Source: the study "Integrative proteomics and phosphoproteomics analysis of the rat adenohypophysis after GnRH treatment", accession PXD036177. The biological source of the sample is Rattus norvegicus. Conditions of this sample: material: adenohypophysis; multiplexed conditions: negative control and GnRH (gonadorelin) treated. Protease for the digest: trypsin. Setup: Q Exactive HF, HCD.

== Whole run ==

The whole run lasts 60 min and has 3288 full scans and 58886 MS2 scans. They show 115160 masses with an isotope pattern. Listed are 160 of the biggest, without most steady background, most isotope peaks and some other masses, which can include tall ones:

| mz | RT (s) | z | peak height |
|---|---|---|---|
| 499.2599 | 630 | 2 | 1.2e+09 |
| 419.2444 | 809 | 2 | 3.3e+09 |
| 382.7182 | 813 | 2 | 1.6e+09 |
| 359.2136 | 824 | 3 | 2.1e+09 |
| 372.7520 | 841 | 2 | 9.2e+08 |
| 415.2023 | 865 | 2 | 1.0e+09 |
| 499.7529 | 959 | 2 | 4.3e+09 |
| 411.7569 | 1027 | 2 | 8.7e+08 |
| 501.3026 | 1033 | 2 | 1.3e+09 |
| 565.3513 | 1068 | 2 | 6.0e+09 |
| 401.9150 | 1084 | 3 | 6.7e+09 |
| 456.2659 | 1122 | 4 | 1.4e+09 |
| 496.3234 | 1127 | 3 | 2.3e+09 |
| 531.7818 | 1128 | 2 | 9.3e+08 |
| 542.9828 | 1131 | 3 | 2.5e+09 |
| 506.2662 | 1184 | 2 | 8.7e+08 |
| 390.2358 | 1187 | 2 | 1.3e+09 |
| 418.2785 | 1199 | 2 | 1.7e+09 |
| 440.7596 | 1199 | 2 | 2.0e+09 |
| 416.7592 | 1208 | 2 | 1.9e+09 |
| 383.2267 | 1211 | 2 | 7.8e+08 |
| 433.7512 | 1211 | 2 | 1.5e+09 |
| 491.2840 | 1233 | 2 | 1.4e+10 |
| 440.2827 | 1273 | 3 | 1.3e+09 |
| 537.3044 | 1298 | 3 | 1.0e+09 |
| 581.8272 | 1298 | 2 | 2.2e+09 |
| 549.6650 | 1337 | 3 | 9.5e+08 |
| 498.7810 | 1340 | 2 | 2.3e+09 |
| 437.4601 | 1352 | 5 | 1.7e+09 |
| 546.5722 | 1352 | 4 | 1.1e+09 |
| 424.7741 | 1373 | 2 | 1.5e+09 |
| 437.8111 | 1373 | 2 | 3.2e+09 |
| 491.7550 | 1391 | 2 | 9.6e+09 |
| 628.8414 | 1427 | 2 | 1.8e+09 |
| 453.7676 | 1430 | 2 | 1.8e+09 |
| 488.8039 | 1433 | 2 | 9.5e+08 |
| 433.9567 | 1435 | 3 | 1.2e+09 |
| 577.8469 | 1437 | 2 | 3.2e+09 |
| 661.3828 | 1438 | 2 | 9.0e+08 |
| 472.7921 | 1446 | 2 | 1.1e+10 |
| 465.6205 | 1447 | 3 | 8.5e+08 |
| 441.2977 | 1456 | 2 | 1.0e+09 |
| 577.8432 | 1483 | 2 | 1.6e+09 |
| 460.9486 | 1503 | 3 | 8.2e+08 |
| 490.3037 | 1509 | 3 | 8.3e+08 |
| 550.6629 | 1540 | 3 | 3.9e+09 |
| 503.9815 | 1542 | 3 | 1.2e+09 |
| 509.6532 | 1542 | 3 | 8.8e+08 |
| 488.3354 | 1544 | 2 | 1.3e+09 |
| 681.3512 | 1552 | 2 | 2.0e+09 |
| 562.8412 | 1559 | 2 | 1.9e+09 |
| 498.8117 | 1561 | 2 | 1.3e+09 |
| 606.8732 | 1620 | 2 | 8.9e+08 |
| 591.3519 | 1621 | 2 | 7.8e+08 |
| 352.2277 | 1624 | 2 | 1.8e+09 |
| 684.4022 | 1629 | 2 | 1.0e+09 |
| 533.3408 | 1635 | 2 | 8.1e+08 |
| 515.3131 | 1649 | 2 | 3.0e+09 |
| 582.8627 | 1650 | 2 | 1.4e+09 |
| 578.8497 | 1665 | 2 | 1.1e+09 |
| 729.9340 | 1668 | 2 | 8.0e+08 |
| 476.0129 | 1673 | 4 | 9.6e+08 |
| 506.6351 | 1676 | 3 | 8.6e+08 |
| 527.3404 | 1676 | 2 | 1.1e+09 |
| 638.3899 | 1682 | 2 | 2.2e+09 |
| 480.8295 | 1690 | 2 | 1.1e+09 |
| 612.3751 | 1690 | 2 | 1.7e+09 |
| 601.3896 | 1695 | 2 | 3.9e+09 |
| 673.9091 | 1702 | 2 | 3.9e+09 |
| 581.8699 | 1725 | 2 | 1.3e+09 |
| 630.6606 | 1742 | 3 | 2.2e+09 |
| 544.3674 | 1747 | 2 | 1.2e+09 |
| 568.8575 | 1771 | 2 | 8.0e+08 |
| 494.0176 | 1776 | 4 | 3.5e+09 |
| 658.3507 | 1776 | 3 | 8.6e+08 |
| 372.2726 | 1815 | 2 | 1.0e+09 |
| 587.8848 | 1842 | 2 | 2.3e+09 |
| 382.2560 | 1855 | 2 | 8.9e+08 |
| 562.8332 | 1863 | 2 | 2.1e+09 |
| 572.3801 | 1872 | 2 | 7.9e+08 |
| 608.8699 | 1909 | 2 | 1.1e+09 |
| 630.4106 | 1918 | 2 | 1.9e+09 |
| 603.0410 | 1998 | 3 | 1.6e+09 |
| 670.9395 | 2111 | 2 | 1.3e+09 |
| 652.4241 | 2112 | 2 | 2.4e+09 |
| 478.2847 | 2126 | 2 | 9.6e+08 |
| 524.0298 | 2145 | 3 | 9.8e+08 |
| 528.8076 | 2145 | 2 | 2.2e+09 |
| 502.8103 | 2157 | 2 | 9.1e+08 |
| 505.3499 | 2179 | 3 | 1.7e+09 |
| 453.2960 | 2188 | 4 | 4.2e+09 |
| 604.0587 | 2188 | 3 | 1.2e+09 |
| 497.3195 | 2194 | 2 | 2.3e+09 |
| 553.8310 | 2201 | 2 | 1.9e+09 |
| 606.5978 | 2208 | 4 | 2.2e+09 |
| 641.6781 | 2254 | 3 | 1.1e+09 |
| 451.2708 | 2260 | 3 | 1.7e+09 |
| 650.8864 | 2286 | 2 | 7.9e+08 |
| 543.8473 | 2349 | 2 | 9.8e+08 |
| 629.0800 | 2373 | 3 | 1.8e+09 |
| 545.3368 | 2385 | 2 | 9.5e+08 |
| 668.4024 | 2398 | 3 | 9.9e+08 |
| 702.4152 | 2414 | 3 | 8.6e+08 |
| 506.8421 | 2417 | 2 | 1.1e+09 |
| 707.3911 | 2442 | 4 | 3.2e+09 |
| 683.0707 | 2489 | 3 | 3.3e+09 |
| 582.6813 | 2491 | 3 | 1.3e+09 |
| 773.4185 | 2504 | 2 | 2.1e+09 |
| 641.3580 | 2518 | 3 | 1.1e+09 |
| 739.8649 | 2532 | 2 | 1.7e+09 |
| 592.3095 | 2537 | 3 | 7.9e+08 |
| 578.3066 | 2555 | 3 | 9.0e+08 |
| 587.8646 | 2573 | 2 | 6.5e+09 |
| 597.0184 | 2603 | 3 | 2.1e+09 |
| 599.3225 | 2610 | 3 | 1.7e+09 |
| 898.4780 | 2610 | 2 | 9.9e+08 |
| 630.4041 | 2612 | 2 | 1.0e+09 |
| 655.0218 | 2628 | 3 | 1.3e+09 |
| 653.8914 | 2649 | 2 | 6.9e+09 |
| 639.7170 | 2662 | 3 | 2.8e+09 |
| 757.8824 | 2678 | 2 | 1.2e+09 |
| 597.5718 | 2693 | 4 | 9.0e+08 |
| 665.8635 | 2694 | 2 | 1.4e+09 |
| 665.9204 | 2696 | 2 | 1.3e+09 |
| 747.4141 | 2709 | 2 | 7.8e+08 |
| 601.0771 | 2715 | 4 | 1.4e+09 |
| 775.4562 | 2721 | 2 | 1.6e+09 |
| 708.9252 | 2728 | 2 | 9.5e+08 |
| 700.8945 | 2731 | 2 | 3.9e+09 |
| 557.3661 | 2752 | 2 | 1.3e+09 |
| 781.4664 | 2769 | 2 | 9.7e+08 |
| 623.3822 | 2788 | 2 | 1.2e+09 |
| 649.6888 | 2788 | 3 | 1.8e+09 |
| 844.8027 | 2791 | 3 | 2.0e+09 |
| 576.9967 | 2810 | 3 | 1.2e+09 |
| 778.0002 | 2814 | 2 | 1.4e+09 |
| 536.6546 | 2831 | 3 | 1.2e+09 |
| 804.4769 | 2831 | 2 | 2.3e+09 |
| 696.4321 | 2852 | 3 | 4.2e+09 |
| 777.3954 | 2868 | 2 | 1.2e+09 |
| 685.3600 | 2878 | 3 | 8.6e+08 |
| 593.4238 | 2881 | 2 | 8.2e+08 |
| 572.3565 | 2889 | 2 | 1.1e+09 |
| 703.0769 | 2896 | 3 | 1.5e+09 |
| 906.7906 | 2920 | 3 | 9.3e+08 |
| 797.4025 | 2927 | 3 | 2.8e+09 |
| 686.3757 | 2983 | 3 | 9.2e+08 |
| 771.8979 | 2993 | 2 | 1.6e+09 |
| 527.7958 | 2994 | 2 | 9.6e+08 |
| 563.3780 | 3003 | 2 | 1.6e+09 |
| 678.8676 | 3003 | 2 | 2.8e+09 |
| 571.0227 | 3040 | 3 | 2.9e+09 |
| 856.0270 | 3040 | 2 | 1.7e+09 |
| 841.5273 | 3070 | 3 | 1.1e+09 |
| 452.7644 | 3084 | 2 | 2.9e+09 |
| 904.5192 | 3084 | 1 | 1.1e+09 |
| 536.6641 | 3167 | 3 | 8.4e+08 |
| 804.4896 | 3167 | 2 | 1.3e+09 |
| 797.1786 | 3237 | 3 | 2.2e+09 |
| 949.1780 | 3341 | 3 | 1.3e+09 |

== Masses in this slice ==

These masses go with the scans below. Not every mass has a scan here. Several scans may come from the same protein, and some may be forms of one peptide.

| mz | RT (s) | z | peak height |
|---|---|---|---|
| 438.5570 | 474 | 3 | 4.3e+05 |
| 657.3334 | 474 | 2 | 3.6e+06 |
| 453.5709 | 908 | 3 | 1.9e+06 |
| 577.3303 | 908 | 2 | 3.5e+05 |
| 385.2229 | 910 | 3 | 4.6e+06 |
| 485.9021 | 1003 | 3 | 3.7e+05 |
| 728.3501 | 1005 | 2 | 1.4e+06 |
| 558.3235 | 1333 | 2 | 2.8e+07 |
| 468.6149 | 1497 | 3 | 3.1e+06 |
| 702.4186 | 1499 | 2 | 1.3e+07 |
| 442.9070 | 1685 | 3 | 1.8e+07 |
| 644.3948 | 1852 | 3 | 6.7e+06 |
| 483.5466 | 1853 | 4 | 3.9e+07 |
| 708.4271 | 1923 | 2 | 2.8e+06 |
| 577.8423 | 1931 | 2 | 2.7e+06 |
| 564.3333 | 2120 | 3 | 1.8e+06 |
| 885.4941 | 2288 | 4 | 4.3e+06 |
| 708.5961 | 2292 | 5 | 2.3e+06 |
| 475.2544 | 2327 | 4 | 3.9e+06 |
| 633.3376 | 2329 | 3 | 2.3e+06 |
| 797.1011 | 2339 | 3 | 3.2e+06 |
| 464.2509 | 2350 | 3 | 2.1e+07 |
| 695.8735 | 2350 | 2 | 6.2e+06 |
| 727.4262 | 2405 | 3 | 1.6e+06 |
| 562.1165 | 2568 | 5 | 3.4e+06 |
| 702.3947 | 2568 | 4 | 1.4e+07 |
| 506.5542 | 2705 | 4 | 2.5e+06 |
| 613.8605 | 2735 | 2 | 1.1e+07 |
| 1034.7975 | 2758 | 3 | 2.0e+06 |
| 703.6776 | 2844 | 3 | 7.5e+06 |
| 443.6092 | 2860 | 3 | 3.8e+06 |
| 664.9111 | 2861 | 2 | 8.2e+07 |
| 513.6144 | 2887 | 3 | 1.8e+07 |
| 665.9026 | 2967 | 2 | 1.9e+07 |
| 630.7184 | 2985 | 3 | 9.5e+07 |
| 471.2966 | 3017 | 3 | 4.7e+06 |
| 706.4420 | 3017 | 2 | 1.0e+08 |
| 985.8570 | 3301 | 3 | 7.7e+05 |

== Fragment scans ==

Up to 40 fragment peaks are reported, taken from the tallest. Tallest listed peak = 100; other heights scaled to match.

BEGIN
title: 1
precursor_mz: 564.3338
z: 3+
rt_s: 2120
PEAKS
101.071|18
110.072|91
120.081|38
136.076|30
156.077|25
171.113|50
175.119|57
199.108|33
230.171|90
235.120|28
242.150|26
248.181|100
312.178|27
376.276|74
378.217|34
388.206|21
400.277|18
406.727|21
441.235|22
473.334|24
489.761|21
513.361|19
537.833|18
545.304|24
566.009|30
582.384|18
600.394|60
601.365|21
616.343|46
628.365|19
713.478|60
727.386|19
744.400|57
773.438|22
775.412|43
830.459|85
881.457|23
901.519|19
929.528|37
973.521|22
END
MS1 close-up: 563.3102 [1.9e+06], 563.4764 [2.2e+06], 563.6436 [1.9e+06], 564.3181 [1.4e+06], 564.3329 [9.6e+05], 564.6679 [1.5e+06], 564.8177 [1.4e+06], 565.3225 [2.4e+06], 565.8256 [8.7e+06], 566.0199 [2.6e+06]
Top hit: (+229.16)-GILSLPHQASPVSR (very high)
Peaks accounted for:
175.119  y1
545.304  y5
616.343  y6
744.400  y7
881.457  y8
441.235  y8²⁺
489.761  y9²⁺
400.277  b2
513.361  b3
600.394  b4
713.478  b5
582.384  b4-H2O
101.071  immonium Q
110.072  immonium H
230.171  intact tag

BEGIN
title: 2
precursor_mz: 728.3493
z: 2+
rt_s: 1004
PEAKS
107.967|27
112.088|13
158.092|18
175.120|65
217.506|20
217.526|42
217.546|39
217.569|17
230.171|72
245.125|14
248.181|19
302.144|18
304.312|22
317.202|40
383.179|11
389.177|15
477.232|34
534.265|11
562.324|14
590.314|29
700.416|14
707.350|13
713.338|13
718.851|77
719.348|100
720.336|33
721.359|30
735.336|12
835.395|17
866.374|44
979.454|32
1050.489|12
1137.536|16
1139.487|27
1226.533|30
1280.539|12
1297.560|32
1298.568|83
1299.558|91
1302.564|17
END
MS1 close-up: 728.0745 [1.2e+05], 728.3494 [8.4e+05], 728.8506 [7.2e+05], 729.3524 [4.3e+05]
Top hit: (+229.16)-SC(+57.02)IMNSGASGSR (very high)
Peaks accounted for:
175.120  y1
534.265  y6
735.336  y8
866.374  y9
1139.487  y11
317.202  b1
477.232  b2
590.314  b3
721.359  b4
835.395  b5
979.454  b7
1050.489  b8
1137.536  b9
158.092  y1-NH3
245.125  y2-NH3
302.144  y3-NH3
389.177  y4-NH3
562.324  a3
719.348  prec-H2O²⁺
112.088  immonium R-NH3
230.171  intact tag

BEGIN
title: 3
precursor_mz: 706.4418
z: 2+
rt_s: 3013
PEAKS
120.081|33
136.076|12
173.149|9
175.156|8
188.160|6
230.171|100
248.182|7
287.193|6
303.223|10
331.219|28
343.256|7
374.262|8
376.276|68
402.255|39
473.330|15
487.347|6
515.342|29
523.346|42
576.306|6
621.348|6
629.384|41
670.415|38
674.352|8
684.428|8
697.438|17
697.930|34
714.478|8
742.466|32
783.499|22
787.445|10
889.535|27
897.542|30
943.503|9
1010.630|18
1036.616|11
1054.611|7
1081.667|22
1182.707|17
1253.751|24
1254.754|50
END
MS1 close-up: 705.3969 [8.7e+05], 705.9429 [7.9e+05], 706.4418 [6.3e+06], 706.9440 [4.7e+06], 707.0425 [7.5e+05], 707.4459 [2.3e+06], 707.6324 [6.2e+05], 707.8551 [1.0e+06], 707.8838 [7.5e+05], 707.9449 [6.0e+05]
Top hit: (+229.16)-TALNLFFK(+229.16) (very high)
Peaks accounted for:
376.276  y1
523.346  y2
670.415  y3
783.499  y4
897.542  y5
1010.630  y6
1081.667  y7
331.219  b1
402.255  b2
515.342  b3
629.384  b4
742.466  b5
889.535  b6
1036.616  b7
303.223  a1
374.262  a2
487.347  a3
714.478  a5
697.438  prec-H2O²⁺
697.930  prec-NH3²⁺
120.081  immonium F
230.171  intact tag

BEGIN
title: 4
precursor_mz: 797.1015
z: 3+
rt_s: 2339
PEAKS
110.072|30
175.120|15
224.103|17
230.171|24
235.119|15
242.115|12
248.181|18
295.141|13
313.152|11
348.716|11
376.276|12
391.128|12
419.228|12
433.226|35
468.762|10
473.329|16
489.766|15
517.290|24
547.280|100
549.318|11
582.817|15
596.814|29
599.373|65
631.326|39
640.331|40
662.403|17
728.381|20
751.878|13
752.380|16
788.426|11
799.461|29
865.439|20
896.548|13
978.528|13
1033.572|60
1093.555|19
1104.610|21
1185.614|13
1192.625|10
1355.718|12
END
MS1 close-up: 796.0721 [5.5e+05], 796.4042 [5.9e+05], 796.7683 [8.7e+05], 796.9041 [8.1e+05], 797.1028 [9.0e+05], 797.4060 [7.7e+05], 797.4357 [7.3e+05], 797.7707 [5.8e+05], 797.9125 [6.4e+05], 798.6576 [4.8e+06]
Top hit: (+229.16)-AQGLPVTC(+57.02)EVAPHHLFLNR isolated at M+1 (very high)
Peaks accounted for:
175.120  y1
549.318  y4
662.403  y5
799.461  y6
468.762  y7²⁺
1033.572  y8
517.290  y8²⁺
1104.610  y9
599.373  b4
896.548  b7
1185.614  b9
1355.718  b11
391.128  internal-TC(+57.02)E
110.072  immonium H
230.171  intact tag

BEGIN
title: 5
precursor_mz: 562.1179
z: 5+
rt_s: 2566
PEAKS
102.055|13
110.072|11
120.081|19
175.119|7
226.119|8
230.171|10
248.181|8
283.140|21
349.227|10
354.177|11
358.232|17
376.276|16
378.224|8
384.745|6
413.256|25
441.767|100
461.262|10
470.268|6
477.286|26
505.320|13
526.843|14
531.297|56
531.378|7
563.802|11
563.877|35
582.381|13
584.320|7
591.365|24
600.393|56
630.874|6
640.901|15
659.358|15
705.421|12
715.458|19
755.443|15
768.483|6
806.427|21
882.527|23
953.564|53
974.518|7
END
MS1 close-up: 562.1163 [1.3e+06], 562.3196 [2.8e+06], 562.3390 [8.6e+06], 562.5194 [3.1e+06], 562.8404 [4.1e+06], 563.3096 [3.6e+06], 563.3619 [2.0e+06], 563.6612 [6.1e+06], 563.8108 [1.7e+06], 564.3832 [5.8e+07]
Top hit: (+229.16)-AHFGLPSVETEEVEGRPPIGVK(+229.16) (high)
Peaks accounted for:
376.276  y1
526.843  y8²⁺
591.365  y9²⁺
640.901  y10²⁺
705.421  y11²⁺
755.443  b5
378.224  b5²⁺
470.268  b7²⁺
584.320  b9²⁺
461.262  b7-H2O²⁺
102.055  immonium E
110.072  immonium H
120.081  immonium F
230.171  intact tag

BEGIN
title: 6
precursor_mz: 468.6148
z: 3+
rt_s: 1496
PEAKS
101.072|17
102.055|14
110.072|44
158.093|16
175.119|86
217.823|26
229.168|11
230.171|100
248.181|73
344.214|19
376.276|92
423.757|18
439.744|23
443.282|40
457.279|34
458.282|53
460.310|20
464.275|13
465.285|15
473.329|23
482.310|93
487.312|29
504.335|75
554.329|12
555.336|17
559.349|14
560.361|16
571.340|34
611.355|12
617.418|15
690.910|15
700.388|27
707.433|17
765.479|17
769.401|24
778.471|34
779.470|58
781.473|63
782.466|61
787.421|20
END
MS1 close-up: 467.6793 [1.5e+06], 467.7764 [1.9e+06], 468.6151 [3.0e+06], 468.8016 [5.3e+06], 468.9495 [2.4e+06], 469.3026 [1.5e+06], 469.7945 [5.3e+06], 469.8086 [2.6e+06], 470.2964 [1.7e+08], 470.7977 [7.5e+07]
Top hit: (+229.16)-NVQESLQK(+229.16) (very high)
Peaks accounted for:
376.276  y1
504.335  y2
617.418  y3
344.214  b1
443.282  b2
571.340  b3
700.388  b4
787.421  b5
487.312  y2-NH3
769.401  b5-H2O
101.072  immonium Q
102.055  immonium E
230.171  intact tag

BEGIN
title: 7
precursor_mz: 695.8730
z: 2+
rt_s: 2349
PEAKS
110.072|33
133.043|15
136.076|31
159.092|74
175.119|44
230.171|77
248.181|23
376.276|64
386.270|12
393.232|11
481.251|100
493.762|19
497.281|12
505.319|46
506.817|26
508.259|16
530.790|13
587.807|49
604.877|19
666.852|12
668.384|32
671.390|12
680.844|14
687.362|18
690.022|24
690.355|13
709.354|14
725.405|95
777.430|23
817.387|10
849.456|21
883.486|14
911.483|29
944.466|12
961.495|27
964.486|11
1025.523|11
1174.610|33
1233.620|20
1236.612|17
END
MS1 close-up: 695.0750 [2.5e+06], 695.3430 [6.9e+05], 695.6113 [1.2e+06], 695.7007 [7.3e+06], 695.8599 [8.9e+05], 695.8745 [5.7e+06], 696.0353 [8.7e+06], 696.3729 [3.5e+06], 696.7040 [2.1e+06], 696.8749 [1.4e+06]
Top hit: (+229.16)-YDEVLHMVR (very high)
Peaks accounted for:
175.119  y1
883.486  y7
393.232  b1
508.259  b2
849.456  b5
493.762  b6²⁺
687.362  prec-NH3²⁺
110.072  immonium H
136.076  immonium Y
230.171  intact tag
Probably co-isolated: (+229.16)-RPFSEDVNWGYEK(+229.16)/3 at m/z 695.70, with y1 376.276, y2 505.319, y3 668.384, y4 725.405, y5 911.483, b6 961.495, y6 1025.523, b8 1174.610

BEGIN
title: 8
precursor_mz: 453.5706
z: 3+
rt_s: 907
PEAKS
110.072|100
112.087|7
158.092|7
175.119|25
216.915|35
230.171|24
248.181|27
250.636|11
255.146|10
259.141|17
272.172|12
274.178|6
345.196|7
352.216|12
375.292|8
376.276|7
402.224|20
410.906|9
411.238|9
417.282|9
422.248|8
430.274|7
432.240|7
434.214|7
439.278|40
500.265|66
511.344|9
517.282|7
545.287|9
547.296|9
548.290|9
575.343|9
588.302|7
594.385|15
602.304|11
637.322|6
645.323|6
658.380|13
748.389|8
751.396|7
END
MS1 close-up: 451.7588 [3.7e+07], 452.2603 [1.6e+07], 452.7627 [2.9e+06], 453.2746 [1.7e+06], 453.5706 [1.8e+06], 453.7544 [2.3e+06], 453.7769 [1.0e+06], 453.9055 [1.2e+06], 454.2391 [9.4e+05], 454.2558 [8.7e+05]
Top hit: (+229.16)-M(+15.99)VVM(+15.99)HPMPR (very high)
Peaks accounted for:
175.119  y1
272.172  y2
500.265  y4
250.636  y4²⁺
637.322  y5
575.343  b3
158.092  y1-NH3
255.146  y2-NH3
511.344  b3-CH4SO
658.380  b4-CH4SO
432.240  prec-CH4SO³⁺
110.072  immonium H
112.087  immonium R-NH3
230.171  intact tag

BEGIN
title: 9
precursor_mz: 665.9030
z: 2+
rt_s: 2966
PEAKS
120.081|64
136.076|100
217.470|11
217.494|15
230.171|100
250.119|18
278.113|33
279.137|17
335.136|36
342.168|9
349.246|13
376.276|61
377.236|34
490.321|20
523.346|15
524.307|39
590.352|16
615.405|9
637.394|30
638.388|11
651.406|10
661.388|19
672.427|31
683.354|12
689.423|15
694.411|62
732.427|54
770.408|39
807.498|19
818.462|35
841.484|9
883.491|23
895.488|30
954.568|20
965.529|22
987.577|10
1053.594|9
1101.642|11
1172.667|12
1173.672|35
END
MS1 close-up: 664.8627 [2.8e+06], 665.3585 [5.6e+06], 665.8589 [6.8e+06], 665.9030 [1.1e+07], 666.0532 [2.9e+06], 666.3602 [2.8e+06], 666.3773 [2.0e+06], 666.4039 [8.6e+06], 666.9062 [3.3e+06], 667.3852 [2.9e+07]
Top hit: (+229.16)-FFIGFGGK(+229.16) (very high)
Peaks accounted for:
376.276  y1
490.321  y3
807.498  y6
954.568  y7
377.236  b1
524.307  b2
637.394  b3
694.411  b4
841.484  b5
349.246  a1
120.081  immonium F
230.171  intact tag

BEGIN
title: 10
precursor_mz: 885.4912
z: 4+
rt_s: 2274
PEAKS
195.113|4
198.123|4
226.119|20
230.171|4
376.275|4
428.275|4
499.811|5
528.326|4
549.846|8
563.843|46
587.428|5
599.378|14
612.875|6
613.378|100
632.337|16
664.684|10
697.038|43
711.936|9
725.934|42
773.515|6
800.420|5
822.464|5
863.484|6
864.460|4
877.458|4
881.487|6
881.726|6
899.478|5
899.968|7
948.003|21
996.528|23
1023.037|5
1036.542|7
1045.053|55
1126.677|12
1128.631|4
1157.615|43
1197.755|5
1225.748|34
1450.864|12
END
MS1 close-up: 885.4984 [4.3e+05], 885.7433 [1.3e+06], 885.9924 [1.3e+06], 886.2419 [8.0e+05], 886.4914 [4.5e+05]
Top hit: (+229.16)-K(+229.16)WPQGAVPQPPPPTPTTTEITTTPERPR (high)
Peaks accounted for:
428.275  y3
800.420  y14²⁺
899.478  y16²⁺
948.003  y17²⁺
632.337  y17³⁺
996.528  y18²⁺
664.684  y18³⁺
1045.053  y19²⁺
697.038  y19³⁺
1157.615  y21²⁺
587.428  b1
773.515  b2
499.811  b4²⁺
528.326  b5²⁺
1126.677  b6
563.843  b6²⁺
1225.748  b7
613.378  b7²⁺
1450.864  b9
725.934  b9²⁺
1036.542  y19-NH3²⁺
1197.755  a7
195.113  internal-PP
198.123  internal-PQ-CO
226.119  internal-PQ
230.171  intact tag

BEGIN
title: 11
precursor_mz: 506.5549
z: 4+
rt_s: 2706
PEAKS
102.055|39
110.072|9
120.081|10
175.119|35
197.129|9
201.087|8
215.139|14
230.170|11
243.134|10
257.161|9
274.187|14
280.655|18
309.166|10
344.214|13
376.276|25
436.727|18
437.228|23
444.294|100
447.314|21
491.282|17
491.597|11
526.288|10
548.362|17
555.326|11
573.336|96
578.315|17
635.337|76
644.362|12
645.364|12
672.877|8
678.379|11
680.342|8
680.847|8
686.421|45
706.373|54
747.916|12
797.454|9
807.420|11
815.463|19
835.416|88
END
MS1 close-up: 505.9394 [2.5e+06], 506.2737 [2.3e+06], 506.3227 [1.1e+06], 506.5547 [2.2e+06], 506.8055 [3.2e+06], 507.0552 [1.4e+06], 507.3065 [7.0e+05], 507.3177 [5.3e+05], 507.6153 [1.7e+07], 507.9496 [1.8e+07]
Top hit: (+229.16)-FHWIHTPLTLTAK(+229.16) (high)
Peaks accounted for:
376.276  y1
447.314  y2
548.362  y3
526.288  b6²⁺
672.877  b9-H2O²⁺
815.463  b12-H2O²⁺
110.072  immonium H
120.081  immonium F
230.170  intact tag

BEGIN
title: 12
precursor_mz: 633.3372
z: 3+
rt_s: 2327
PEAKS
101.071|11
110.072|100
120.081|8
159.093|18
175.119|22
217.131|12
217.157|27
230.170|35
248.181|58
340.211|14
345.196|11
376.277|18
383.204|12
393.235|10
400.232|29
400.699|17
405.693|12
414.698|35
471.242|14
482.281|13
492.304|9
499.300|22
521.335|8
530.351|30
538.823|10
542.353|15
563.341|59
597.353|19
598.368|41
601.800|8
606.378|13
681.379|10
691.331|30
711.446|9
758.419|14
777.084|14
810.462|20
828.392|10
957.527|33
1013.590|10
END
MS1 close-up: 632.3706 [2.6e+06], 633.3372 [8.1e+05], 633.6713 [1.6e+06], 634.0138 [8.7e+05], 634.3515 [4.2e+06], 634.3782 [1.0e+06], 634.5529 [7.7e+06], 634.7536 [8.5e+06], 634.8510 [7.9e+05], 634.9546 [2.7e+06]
Top hit: (+229.16)-DQMSHLFNVAHTLR (very high)
Peaks accounted for:
175.119  y1
597.353  y5
810.462  y7
957.527  y8
345.196  b1
691.331  b4
828.392  b5
414.698  b5²⁺
471.242  b6²⁺
601.800  b8²⁺
405.693  b5-H2O²⁺
101.071  immonium Q
110.072  immonium H
120.081  immonium F
230.170  intact tag

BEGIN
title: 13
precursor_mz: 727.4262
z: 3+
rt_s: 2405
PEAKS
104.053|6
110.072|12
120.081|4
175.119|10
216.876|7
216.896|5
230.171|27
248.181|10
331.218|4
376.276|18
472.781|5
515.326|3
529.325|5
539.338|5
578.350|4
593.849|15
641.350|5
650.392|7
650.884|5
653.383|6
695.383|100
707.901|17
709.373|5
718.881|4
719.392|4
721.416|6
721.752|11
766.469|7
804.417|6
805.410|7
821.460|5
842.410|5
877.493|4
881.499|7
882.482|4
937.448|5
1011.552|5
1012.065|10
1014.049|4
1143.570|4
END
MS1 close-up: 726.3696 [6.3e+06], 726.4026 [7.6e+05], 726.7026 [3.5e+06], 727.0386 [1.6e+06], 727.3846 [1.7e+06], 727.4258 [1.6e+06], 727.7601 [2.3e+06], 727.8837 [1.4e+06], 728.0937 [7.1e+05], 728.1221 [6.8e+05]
Top hit: (+229.16)-EK(+229.16)NNLEIDLNYK(+229.16) (very high)
Peaks accounted for:
376.276  y1
539.338  y2
653.383  y3
766.469  y4
881.499  y5
472.781  b4²⁺
529.325  b5²⁺
593.849  b6²⁺
650.392  b7²⁺
707.901  b8²⁺
821.460  b10²⁺
331.218  a1
721.416  prec-H2O³⁺
721.752  prec-NH3³⁺
230.171  intact tag

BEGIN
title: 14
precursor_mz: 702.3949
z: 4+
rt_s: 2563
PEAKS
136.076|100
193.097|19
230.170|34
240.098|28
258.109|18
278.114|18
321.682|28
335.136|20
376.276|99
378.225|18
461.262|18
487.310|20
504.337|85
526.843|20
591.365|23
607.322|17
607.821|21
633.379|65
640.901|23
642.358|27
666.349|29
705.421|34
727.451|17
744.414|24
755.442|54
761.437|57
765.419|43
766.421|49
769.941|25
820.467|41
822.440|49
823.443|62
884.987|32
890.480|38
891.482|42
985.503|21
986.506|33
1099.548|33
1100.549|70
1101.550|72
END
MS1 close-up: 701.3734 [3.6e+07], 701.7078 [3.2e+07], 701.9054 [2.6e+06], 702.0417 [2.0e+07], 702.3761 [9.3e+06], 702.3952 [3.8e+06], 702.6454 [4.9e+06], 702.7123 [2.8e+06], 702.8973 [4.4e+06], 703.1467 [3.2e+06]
The same neutral mass as scan 5, at another charge and at about the same time. Shared peaks include that scan's b5, b5²⁺, y1, y8²⁺, y9²⁺, y10²⁺ and y11²⁺.
Top hit: (+229.16)-AHFGLPSVETEEVEGRPPIGVK(+229.16) (high)
Peaks accounted for:
376.276  y1
526.843  y8²⁺
591.365  y9²⁺
640.901  y10²⁺
705.421  y11²⁺
769.941  y12²⁺
820.467  y13²⁺
884.987  y14²⁺
642.358  b4
321.682  b4²⁺
755.442  b5
378.225  b5²⁺
461.262  b7-H2O²⁺
727.451  a5
230.170  intact tag
Probably co-isolated: (+229.16)-LC(+57.02)YVGYNIEQEQK(+229.16)/3 at m/z 701.37, with y2 504.337, y3 633.379, b3 666.349, y4 761.437, b4 765.419, b5 822.440, y5 890.480, b6 985.503, b7 1099.548

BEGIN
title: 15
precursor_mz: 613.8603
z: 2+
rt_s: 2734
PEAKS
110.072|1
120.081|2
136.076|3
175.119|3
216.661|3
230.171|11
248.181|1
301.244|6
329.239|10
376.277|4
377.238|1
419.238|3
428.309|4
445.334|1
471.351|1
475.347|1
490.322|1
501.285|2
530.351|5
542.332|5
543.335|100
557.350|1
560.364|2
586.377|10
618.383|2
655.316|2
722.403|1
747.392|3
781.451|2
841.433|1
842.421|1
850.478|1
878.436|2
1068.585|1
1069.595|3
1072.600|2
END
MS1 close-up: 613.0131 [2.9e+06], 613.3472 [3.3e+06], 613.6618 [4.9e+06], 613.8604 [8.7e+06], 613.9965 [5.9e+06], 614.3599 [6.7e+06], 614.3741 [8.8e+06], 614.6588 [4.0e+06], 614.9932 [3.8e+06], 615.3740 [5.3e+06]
Top hit: (+229.16)-FIQYLASR (high)
Peaks accounted for:
175.119  y1
850.478  y7
377.238  b1
490.322  b2
618.383  b3
781.451  b4
120.081  immonium F
136.076  immonium Y
230.171  intact tag

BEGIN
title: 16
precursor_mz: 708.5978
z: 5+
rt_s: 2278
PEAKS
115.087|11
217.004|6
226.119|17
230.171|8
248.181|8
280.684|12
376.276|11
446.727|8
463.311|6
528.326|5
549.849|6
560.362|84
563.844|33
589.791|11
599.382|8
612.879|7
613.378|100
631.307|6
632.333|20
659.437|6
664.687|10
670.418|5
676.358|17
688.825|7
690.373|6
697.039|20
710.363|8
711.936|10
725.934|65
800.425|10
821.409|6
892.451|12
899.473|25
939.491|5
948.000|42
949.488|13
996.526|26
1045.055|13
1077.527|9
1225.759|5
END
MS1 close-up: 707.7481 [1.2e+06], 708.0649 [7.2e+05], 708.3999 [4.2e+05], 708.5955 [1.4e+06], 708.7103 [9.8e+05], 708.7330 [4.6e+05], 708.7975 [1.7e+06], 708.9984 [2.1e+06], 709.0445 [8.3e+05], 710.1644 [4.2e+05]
The same neutral mass as scan 10, at another charge and at about the same time. The peaks in common include that scan's y14²⁺, y16²⁺, y17²⁺, y17³⁺, y18²⁺, y18³⁺, y19²⁺ and y19³⁺.
Top hit: (+229.16)-K(+229.16)WPQGAVPQPPPPTPTTTEITTTPERPR (high)
Peaks accounted for:
800.425  y14²⁺
899.473  y16²⁺
948.000  y17²⁺
632.333  y17³⁺
996.526  y18²⁺
664.687  y18³⁺
1045.055  y19²⁺
697.039  y19³⁺
528.326  b5²⁺
563.844  b6²⁺
1225.759  b7
613.378  b7²⁺
725.934  b9²⁺
226.119  internal-PQ
230.171  intact tag

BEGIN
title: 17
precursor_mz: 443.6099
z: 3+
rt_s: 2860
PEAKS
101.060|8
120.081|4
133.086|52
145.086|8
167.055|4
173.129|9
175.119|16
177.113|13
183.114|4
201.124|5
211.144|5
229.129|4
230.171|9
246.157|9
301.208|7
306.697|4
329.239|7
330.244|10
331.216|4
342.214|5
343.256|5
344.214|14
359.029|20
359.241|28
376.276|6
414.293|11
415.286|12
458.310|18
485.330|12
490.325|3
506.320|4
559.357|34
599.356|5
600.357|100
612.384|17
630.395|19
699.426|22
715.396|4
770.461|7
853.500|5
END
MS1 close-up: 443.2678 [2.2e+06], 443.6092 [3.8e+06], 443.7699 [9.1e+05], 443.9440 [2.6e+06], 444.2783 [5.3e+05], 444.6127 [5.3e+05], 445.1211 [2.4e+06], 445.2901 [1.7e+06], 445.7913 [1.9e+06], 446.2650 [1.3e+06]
Top hit: (+229.16)-ALADVATVLAR (very high)
Peaks accounted for:
175.119  y1
246.157  y2
359.241  y3
458.310  y4
559.357  y5
630.395  y6
301.208  b1
414.293  b2
485.330  b3
600.357  b4
699.426  b5
770.461  b6
229.129  y2-NH3
342.214  y3-NH3
612.384  y6-H2O
306.697  y6-H2O²⁺
853.500  b7-H2O
173.129  internal-TV-CO
183.114  internal-TV-H2O
201.124  internal-TV
230.171  intact tag

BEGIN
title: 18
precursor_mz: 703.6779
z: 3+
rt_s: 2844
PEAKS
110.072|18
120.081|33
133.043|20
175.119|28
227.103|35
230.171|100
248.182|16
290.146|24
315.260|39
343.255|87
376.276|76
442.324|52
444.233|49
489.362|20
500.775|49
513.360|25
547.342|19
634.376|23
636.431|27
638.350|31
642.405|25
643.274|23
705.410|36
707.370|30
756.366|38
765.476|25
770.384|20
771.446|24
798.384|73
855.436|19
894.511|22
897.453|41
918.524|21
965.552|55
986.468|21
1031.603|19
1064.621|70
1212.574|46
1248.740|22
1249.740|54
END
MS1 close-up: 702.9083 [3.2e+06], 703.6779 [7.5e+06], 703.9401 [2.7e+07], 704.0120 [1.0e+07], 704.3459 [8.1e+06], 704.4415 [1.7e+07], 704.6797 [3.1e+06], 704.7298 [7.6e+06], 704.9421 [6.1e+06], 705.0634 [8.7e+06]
Top hit: (+229.16)-FFGGC(+57.02)VPEMVLTHDDR (very high)
Peaks accounted for:
175.119  y1
290.146  y2
643.274  y5
756.366  y6
855.436  y7
986.468  y8
1212.574  y10
638.350  b4
798.384  b5
897.453  b6
770.384  a5
110.072  immonium H
120.081  immonium F
133.043  immonium C(cam)
230.171  intact tag
Probably co-isolated: (+229.16)-IVAEEFLK(+229.16)/2 at m/z 703.94, with y1 376.276, b2 442.324, y2 489.362, b3 513.360, y3 636.431, b4 642.405, y4 765.476, b5 771.446, y5 894.511, y6 965.552, b7 1031.603, y7 1064.621

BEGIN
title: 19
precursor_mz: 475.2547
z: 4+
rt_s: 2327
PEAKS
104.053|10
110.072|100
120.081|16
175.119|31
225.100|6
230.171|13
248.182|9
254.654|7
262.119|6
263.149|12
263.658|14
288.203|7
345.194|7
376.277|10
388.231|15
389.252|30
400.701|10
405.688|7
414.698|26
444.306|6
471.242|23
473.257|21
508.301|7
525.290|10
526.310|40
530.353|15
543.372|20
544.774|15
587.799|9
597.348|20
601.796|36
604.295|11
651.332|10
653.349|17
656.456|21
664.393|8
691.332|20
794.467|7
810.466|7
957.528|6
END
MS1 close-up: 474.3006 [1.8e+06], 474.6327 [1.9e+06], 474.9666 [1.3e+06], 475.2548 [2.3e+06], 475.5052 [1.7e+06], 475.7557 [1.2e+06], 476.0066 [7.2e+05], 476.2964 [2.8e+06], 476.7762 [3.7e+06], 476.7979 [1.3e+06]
Same neutral mass as scan 12, in a different charge state and at about the same time. Shared peaks include scan 12's b4, b5²⁺, b6²⁺, b8²⁺, y1, y5, y7 and y8.
Top hit: (+229.16)-DQMSHLFNVAHTLR (very high)
Peaks accounted for:
175.119  y1
288.203  y2
389.252  y3
526.310  y4
263.658  y4²⁺
597.348  y5
810.466  y7
957.528  y8
345.194  b1
473.257  b2
604.295  b3
691.332  b4
414.698  b5²⁺
471.242  b6²⁺
544.774  b7²⁺
601.796  b8²⁺
651.332  b9²⁺
508.301  y4-H2O
254.654  y4-H2O²⁺
405.688  b5-H2O²⁺
225.100  internal-SH
262.119  internal-FN
104.053  immonium M
110.072  immonium H
120.081  immonium F
230.171  intact tag
Probably co-isolated: (+229.16)-TLVLLGAHGVGR/3 at m/z 474.63, with y4 388.231, b2 444.306, y5 525.290, b3 543.372, y7 653.349, b4 656.456

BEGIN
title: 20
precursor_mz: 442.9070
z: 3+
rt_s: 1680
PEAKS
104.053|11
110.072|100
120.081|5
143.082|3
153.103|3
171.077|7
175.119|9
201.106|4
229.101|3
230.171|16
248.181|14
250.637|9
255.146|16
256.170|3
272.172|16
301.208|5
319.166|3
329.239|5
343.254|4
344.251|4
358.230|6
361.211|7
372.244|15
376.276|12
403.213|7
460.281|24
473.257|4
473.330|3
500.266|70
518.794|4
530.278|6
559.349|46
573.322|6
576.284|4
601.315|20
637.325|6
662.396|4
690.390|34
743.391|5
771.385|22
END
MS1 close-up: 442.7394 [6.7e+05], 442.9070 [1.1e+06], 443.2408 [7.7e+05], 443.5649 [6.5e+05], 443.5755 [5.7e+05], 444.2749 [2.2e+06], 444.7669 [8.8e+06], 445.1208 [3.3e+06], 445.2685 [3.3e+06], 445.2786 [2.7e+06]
Compared with scan 8, the neutral mass is about 31.99 Da lighter. Recurring here: that scan's y1, y2, y4, y4²⁺ and y5.
Top hit: (+229.16)-MVVMHPMPR (very high)
Peaks accounted for:
175.119  y1
272.172  y2
403.213  y3
500.266  y4
250.637  y4²⁺
637.325  y5
319.166  y5²⁺
361.211  b1
460.281  b2
559.349  b3
690.390  b4
255.146  y2-NH3
662.396  a4
201.106  internal-PM-CO
229.101  internal-PM
104.053  immonium M
110.072  immonium H
230.171  intact tag

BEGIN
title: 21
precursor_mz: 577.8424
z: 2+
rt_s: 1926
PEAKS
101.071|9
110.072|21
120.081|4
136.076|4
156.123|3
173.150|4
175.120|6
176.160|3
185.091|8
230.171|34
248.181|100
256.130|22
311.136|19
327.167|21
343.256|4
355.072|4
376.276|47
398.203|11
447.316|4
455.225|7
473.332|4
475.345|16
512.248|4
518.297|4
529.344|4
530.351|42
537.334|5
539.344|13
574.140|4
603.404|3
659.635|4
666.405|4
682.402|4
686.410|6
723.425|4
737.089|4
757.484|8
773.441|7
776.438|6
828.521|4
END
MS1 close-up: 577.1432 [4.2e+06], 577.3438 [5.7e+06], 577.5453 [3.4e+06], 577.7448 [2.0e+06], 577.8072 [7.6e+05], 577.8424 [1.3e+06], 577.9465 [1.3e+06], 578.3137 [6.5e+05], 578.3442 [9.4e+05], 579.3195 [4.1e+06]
Top hit: (+42.01)-AAAAAGGLPGK(+229.16) (very high)
Peaks accounted for:
376.276  y1
530.351  y3
757.484  y6
828.521  y7
185.091  b2
256.130  b3
327.167  b4
398.203  b5
455.225  b6
512.248  b7
230.171  intact tag

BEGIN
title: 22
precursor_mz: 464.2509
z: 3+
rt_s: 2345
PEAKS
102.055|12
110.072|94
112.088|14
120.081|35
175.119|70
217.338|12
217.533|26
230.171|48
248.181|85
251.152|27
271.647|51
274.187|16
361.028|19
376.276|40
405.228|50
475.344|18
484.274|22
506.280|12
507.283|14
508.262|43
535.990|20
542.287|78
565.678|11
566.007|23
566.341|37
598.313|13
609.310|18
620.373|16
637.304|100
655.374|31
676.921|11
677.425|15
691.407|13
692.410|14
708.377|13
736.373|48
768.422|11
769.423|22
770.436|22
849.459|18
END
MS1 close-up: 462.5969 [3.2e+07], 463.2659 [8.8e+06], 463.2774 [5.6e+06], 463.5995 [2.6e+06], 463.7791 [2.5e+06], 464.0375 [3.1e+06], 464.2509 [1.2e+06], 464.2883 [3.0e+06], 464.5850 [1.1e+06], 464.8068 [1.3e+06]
The same neutral mass as scan 7, at another charge and at about the same time. The peaks in common include scan 7's b2, b5 and y1.
Top hit: (+229.16)-YDEVLHMVR (very high)
Peaks accounted for:
175.119  y1
274.187  y2
405.228  y3
542.287  y4
271.647  y4²⁺
655.374  y5
508.262  b2
637.304  b3
736.373  b4
849.459  b5
609.310  a3
708.377  a4
251.152  internal-LH
102.055  immonium E
110.072  immonium H
112.088  immonium R-NH3
230.171  intact tag

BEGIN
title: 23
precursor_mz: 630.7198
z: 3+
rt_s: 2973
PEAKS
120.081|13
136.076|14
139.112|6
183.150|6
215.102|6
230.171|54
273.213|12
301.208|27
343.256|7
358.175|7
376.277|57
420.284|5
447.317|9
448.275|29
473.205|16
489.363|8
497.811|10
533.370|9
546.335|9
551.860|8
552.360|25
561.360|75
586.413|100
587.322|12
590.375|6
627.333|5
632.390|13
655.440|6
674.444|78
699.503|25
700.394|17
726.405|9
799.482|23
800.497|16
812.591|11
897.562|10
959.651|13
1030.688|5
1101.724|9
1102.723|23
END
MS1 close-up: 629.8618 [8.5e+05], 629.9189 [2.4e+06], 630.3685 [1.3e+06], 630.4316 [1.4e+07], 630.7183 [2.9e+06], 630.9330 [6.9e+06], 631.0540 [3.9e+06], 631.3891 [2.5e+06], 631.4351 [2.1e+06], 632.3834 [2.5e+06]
Top hit: (+229.16)-LEDLVPPPPIVDK(+229.16) (very high)
Peaks accounted for:
376.277  y1
590.375  y3
800.497  y5
897.562  y6
497.811  y7²⁺
546.335  y8²⁺
343.256  b1
587.322  b3
700.394  b4
799.482  b5
230.171  intact tag

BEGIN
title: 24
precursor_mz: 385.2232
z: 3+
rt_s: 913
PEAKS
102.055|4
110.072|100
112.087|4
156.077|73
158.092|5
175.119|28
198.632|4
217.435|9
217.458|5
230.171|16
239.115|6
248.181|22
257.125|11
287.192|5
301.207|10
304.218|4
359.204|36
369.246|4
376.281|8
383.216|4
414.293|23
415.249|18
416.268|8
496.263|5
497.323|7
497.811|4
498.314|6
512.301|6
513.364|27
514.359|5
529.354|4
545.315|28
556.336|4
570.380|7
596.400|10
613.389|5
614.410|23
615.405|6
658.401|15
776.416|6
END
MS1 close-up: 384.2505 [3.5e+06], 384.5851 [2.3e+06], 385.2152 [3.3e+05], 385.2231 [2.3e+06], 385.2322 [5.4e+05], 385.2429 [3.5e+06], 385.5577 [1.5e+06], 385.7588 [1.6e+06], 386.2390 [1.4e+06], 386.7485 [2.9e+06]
Top hit: (+229.16)-SVELHPSR (very high)
Peaks accounted for:
175.119  y1
359.204  y3
496.263  y4
416.268  b2
545.315  b3
658.401  b4
158.092  y1-NH3
102.055  immonium E
110.072  immonium H
112.087  immonium R-NH3
230.171  intact tag

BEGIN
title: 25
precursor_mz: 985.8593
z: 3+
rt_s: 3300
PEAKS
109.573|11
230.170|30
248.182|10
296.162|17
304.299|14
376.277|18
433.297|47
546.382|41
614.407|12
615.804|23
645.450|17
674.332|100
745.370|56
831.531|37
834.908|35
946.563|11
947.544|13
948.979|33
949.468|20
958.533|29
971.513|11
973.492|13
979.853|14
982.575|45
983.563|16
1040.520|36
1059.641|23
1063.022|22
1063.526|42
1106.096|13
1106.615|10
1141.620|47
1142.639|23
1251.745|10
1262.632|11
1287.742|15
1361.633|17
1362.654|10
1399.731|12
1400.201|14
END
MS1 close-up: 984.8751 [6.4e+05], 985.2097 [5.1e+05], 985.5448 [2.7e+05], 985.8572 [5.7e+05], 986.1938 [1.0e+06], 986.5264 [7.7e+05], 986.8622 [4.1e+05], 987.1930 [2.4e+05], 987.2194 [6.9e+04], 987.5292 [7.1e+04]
Top hit: (+229.16)-LQC(+57.02)ENVQEMPVFGIVPAIIQTPSR (low)
Peaks accounted for:
982.575  y9
1251.745  y12
973.492  b6
1361.633  b9
979.853  prec-H2O³⁺
230.170  intact tag

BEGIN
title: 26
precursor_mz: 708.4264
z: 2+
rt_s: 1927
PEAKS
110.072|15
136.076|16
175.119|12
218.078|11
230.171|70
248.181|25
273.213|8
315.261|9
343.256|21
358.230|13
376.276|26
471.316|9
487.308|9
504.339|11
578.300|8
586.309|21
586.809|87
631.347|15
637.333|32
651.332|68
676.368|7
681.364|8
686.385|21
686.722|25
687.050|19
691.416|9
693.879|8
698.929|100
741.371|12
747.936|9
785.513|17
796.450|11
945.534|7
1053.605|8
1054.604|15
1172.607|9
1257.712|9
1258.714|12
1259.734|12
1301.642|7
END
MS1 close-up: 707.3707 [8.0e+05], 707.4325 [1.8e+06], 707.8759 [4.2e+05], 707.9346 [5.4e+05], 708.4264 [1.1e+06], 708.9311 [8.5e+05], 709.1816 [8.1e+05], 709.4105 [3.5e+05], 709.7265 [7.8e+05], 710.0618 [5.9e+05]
Top hit: (+229.16)-QLC(+57.02)PAIQK(+229.16) (high)
Peaks accounted for:
376.276  y1
504.339  y2
785.513  y5
945.534  y6
358.230  b1
471.316  b2
631.347  b3
487.308  y2-NH3
230.171  intact tag

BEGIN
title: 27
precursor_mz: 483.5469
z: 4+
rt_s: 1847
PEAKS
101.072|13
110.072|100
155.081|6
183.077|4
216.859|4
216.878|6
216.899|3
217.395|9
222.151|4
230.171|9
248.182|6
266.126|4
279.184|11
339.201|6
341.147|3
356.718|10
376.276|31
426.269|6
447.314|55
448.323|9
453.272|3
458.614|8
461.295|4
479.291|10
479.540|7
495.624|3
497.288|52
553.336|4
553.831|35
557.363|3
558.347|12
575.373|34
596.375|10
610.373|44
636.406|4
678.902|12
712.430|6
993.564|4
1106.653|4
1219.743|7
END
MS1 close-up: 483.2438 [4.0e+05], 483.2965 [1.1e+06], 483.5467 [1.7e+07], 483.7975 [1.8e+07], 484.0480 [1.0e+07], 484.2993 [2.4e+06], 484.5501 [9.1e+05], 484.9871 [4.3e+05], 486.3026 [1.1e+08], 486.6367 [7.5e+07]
Top hit: (+229.16)-GRPLPQDLLHQAK(+229.16) (very high)
Peaks accounted for:
376.276  y1
447.314  y2
575.373  y3
712.430  y4
356.718  y4²⁺
222.151  b2²⁺
993.564  b7
497.288  b7²⁺
1106.653  b8
553.831  b8²⁺
1219.743  b9
610.373  b9²⁺
678.902  b10²⁺
495.624  b11³⁺
557.363  y3-H2O
558.347  y3-NH3
461.295  y6-NH3²⁺
426.269  b2-NH3
636.406  b4-NH3
479.291  prec-NH3⁴⁺
266.126  internal-HQ
339.201  internal-LPQ
341.147  internal-PQD
101.072  immonium Q
110.072  immonium H
230.171  intact tag
479.540  prec-NH3⁴⁺ 13C

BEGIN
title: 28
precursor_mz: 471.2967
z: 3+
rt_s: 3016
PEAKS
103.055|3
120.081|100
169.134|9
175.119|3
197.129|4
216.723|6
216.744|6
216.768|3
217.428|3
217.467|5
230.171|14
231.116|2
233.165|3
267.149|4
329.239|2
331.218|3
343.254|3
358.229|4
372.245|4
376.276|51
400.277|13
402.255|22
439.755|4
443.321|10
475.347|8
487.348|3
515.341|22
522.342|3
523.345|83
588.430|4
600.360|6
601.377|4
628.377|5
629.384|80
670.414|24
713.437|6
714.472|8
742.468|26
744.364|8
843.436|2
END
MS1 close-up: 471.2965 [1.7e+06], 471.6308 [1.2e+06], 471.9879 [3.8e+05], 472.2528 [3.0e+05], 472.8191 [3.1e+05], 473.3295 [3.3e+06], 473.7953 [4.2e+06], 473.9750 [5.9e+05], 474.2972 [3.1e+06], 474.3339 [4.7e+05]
Same neutral mass as scan 3, in a different charge state and at about the same time. The peaks in common include scan 3's b1, b2, b3, b4, b5, y1, y2 and y3.
Top hit: (+229.16)-TALNLFFK(+229.16) (very high)
Peaks accounted for:
376.276  y1
523.345  y2
670.414  y3
331.218  b1
402.255  b2
515.341  b3
629.384  b4
742.468  b5
487.348  a3
714.472  a5
120.081  immonium F
230.171  intact tag

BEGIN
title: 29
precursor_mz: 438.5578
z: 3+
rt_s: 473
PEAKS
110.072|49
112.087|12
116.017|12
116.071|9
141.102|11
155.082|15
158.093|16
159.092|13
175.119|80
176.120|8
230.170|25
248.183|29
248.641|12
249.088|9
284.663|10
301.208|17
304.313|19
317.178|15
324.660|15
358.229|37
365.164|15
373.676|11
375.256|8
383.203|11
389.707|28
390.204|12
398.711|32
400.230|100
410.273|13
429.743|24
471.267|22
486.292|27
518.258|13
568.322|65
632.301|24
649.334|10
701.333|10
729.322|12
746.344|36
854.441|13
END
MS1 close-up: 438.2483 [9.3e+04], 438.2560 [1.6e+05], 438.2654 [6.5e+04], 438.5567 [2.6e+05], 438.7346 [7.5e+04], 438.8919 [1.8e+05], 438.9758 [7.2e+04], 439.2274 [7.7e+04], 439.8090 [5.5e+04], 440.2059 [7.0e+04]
Top hit: (+229.16)-QC(+57.02)NNPAPQR (very high)
Peaks accounted for:
175.119  y1
400.230  y3
471.267  y4
568.322  y5
284.663  y5²⁺
398.711  y7²⁺
358.229  b1
518.258  b2
632.301  b3
746.344  b4
158.093  y1-NH3
383.203  y3-NH3
729.322  b4-NH3
112.087  immonium R-NH3
230.170  intact tag
176.120  y1 13C

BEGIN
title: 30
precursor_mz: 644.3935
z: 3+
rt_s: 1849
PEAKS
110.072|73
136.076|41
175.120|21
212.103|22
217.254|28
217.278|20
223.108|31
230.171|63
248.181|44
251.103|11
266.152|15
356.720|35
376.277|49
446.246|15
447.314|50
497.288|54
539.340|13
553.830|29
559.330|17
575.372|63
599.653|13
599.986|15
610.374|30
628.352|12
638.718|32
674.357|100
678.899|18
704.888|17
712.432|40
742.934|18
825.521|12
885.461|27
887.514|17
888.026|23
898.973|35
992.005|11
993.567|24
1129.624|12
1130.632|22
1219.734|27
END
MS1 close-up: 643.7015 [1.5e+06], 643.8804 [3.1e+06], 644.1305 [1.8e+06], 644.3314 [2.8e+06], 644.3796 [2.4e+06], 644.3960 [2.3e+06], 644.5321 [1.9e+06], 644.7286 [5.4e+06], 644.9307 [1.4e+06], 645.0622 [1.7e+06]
The same neutral mass as scan 27, in a different charge state and at about the same time. The peaks in common include scan 27's b9, b9²⁺, b10²⁺, y1, y2, y3, y4 and y4²⁺.
Top hit: (+229.16)-GRPLPQDLLHQAK(+229.16) (very high)
Peaks accounted for:
376.277  y1
447.314  y2
575.372  y3
712.432  y4
356.720  y4²⁺
825.521  y5
993.567  b7
497.288  b7²⁺
553.830  b8²⁺
1219.734  b9
610.374  b9²⁺
678.899  b10²⁺
742.934  b11²⁺
638.718  prec-NH3³⁺
110.072  immonium H
230.171  intact tag

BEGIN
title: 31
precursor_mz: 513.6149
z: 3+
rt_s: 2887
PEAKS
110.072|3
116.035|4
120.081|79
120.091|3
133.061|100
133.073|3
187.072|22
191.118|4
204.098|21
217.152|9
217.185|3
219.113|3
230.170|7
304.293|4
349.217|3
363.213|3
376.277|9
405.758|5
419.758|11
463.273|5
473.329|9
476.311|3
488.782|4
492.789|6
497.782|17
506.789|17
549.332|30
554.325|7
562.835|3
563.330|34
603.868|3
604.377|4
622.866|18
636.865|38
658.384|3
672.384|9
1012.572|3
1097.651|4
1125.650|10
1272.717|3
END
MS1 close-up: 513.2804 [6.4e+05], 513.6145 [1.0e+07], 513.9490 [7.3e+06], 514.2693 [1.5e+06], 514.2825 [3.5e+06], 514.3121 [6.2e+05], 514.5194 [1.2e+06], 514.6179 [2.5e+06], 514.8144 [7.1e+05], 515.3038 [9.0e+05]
Top hit: no reliable match

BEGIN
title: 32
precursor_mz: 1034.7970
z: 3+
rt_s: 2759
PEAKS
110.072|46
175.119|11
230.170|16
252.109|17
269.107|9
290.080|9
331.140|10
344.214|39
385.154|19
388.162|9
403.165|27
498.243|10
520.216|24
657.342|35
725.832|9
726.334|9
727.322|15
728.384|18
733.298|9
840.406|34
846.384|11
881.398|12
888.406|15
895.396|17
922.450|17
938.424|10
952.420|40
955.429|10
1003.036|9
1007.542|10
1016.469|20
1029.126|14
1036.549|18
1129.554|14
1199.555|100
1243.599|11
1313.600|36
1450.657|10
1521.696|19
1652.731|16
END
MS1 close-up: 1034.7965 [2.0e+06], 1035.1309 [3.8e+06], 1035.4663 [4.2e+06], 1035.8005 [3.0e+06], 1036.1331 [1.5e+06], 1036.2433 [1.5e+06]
Top hit: (+229.16)-NPTDAC(+57.02)QLNYDMHNPFDIC(+57.02)AASYR (very high)
Peaks accounted for:
175.119  y1
727.322  y6
840.406  y7
955.429  y8
1199.555  y10
1313.600  y11
1450.657  y12
725.832  y12²⁺
344.214  b1
657.342  b4
728.384  b5
888.406  b6
1016.469  b7
1129.554  b8
1243.599  b9
1521.696  b11
1652.731  b12
895.396  b13²⁺
952.420  b14²⁺
1029.126  prec-NH3³⁺
252.109  internal-HN
269.107  internal-MH
110.072  immonium H
230.170  intact tag
726.334  y12²⁺ 13C

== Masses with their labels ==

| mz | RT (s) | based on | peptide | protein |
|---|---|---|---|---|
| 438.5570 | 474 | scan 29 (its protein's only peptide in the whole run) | (+229.16)-QC(+57.02)NNPAPQR | C8b (rests on one peptide) |
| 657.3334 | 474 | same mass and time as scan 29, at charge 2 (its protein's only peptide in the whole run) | (+229.16)-QC(+57.02)NNPAPQR | C8b (rests on one peptide) |
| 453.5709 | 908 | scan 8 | (+229.16)-M(+15.99)VVM(+15.99)HPMPR | Cad |
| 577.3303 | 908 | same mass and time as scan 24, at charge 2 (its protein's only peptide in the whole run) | (+229.16)-SVELHPSR | Fam120c (rests on one peptide) |
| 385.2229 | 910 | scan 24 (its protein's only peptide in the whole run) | (+229.16)-SVELHPSR | Fam120c (rests on one peptide) |
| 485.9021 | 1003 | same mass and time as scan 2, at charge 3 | (+229.16)-SC(+57.02)IMNSGASGSR | Adam9 |
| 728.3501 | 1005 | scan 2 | (+229.16)-SC(+57.02)IMNSGASGSR | Adam9 |
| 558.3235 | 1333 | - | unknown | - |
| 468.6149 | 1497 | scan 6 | (+229.16)-NVQESLQK(+229.16) | Rock1 |
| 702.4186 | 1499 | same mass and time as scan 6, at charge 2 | (+229.16)-NVQESLQK(+229.16) | Rock1 |
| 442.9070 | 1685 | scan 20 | (+229.16)-MVVMHPMPR | Cad |
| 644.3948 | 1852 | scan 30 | (+229.16)-GRPLPQDLLHQAK(+229.16) | Cad |
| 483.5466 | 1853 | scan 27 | (+229.16)-GRPLPQDLLHQAK(+229.16) | Cad |
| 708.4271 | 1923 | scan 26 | (+229.16)-QLC(+57.02)PAIQK(+229.16) | Dcp1b |
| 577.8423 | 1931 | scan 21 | (+42.01)-AAAAAGGLPGK(+229.16) | Dcp1b |
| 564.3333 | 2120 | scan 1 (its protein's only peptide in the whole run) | (+229.16)-GILSLPHQASPVSR | Pias1 (rests on one peptide) |
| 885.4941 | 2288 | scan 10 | (+229.16)-K(+229.16)WPQGAVPQPPPPTPTTTEITTTPERPR | Cad |
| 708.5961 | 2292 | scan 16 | (+229.16)-K(+229.16)WPQGAVPQPPPPTPTTTEITTTPERPR | Cad |
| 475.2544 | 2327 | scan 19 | (+229.16)-DQMSHLFNVAHTLR | Cad |
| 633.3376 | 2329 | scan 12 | (+229.16)-DQMSHLFNVAHTLR | Cad |
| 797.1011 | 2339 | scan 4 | (+229.16)-AQGLPVTC(+57.02)EVAPHHLFLNR isolated at M+1 | Cad |
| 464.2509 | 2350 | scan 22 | (+229.16)-YDEVLHMVR | Copa |
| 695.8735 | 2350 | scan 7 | (+229.16)-YDEVLHMVR | Copa |
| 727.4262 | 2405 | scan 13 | (+229.16)-EK(+229.16)NNLEIDLNYK(+229.16) | Rock1 |
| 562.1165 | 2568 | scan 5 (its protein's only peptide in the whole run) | (+229.16)-AHFGLPSVETEEVEGRPPIGVK(+229.16) | Ap1m2 (rests on one peptide) |
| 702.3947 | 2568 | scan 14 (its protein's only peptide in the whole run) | (+229.16)-AHFGLPSVETEEVEGRPPIGVK(+229.16) | Ap1m2 (rests on one peptide) |
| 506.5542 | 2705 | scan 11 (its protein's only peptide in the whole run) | (+229.16)-FHWIHTPLTLTAK(+229.16) | Tmem130 (rests on one peptide) |
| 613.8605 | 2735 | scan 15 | (+229.16)-FIQYLASR | Picalm (or a close relative) |
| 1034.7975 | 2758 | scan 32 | (+229.16)-NPTDAC(+57.02)QLNYDMHNPFDIC(+57.02)AASYR | Copa |
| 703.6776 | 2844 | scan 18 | (+229.16)-FFGGC(+57.02)VPEMVLTHDDR | Mars1 |
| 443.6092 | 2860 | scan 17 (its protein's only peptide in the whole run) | (+229.16)-ALADVATVLAR | Ncstn (rests on one peptide) |
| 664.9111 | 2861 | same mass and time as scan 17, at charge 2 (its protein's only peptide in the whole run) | (+229.16)-ALADVATVLAR | Ncstn (rests on one peptide) |
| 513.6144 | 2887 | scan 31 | unknown | - |
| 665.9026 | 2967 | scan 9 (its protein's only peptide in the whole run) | (+229.16)-FFIGFGGK(+229.16) | Rbks (rests on one peptide) |
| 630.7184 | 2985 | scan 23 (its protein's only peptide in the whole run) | (+229.16)-LEDLVPPPPIVDK(+229.16) | Nr4a1 (rests on one peptide) |
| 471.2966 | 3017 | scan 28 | (+229.16)-TALNLFFK(+229.16) | Copa |
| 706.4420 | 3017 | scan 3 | (+229.16)-TALNLFFK(+229.16) | Copa |
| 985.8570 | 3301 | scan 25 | (+229.16)-LQC(+57.02)ENVQEMPVFGIVPAIIQTPSR (uncertain) | Adam9, if the peptide is right |

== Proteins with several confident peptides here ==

- Scans 3, 7, 22, 28 and 32: 3 peptides of Coatomer subunit alpha (Copa, G3V6T1). These scans cover residues 611-619, 1110-1117 and 1154-1177 of its 1227 residues.
- Scans 4, 8, 10, 12, 16, 19, 20, 27 and 30: 5 peptides of Multifunctional protein CAD (Cad, A0A8I5ZMM2). These scans cover residues 934-946, 1708-1726, 1890-1917, 2031-2044 and 2275-2283 of its 2321 residues.
- Scans 6 and 13: 2 peptides of Rho-associated protein kinase 1 (Rock1, Q63644). These scans cover residues 423-430 and 665-676 of its 1369 residues.
- Scans 21 and 26: 2 peptides of 5'-(N(7)-methylguanosine 5'-triphospho)-[mRNA] hydrolase (Dcp1b, D3ZZJ7). These scans cover residues 2-12 and 291-298 of its 582 residues.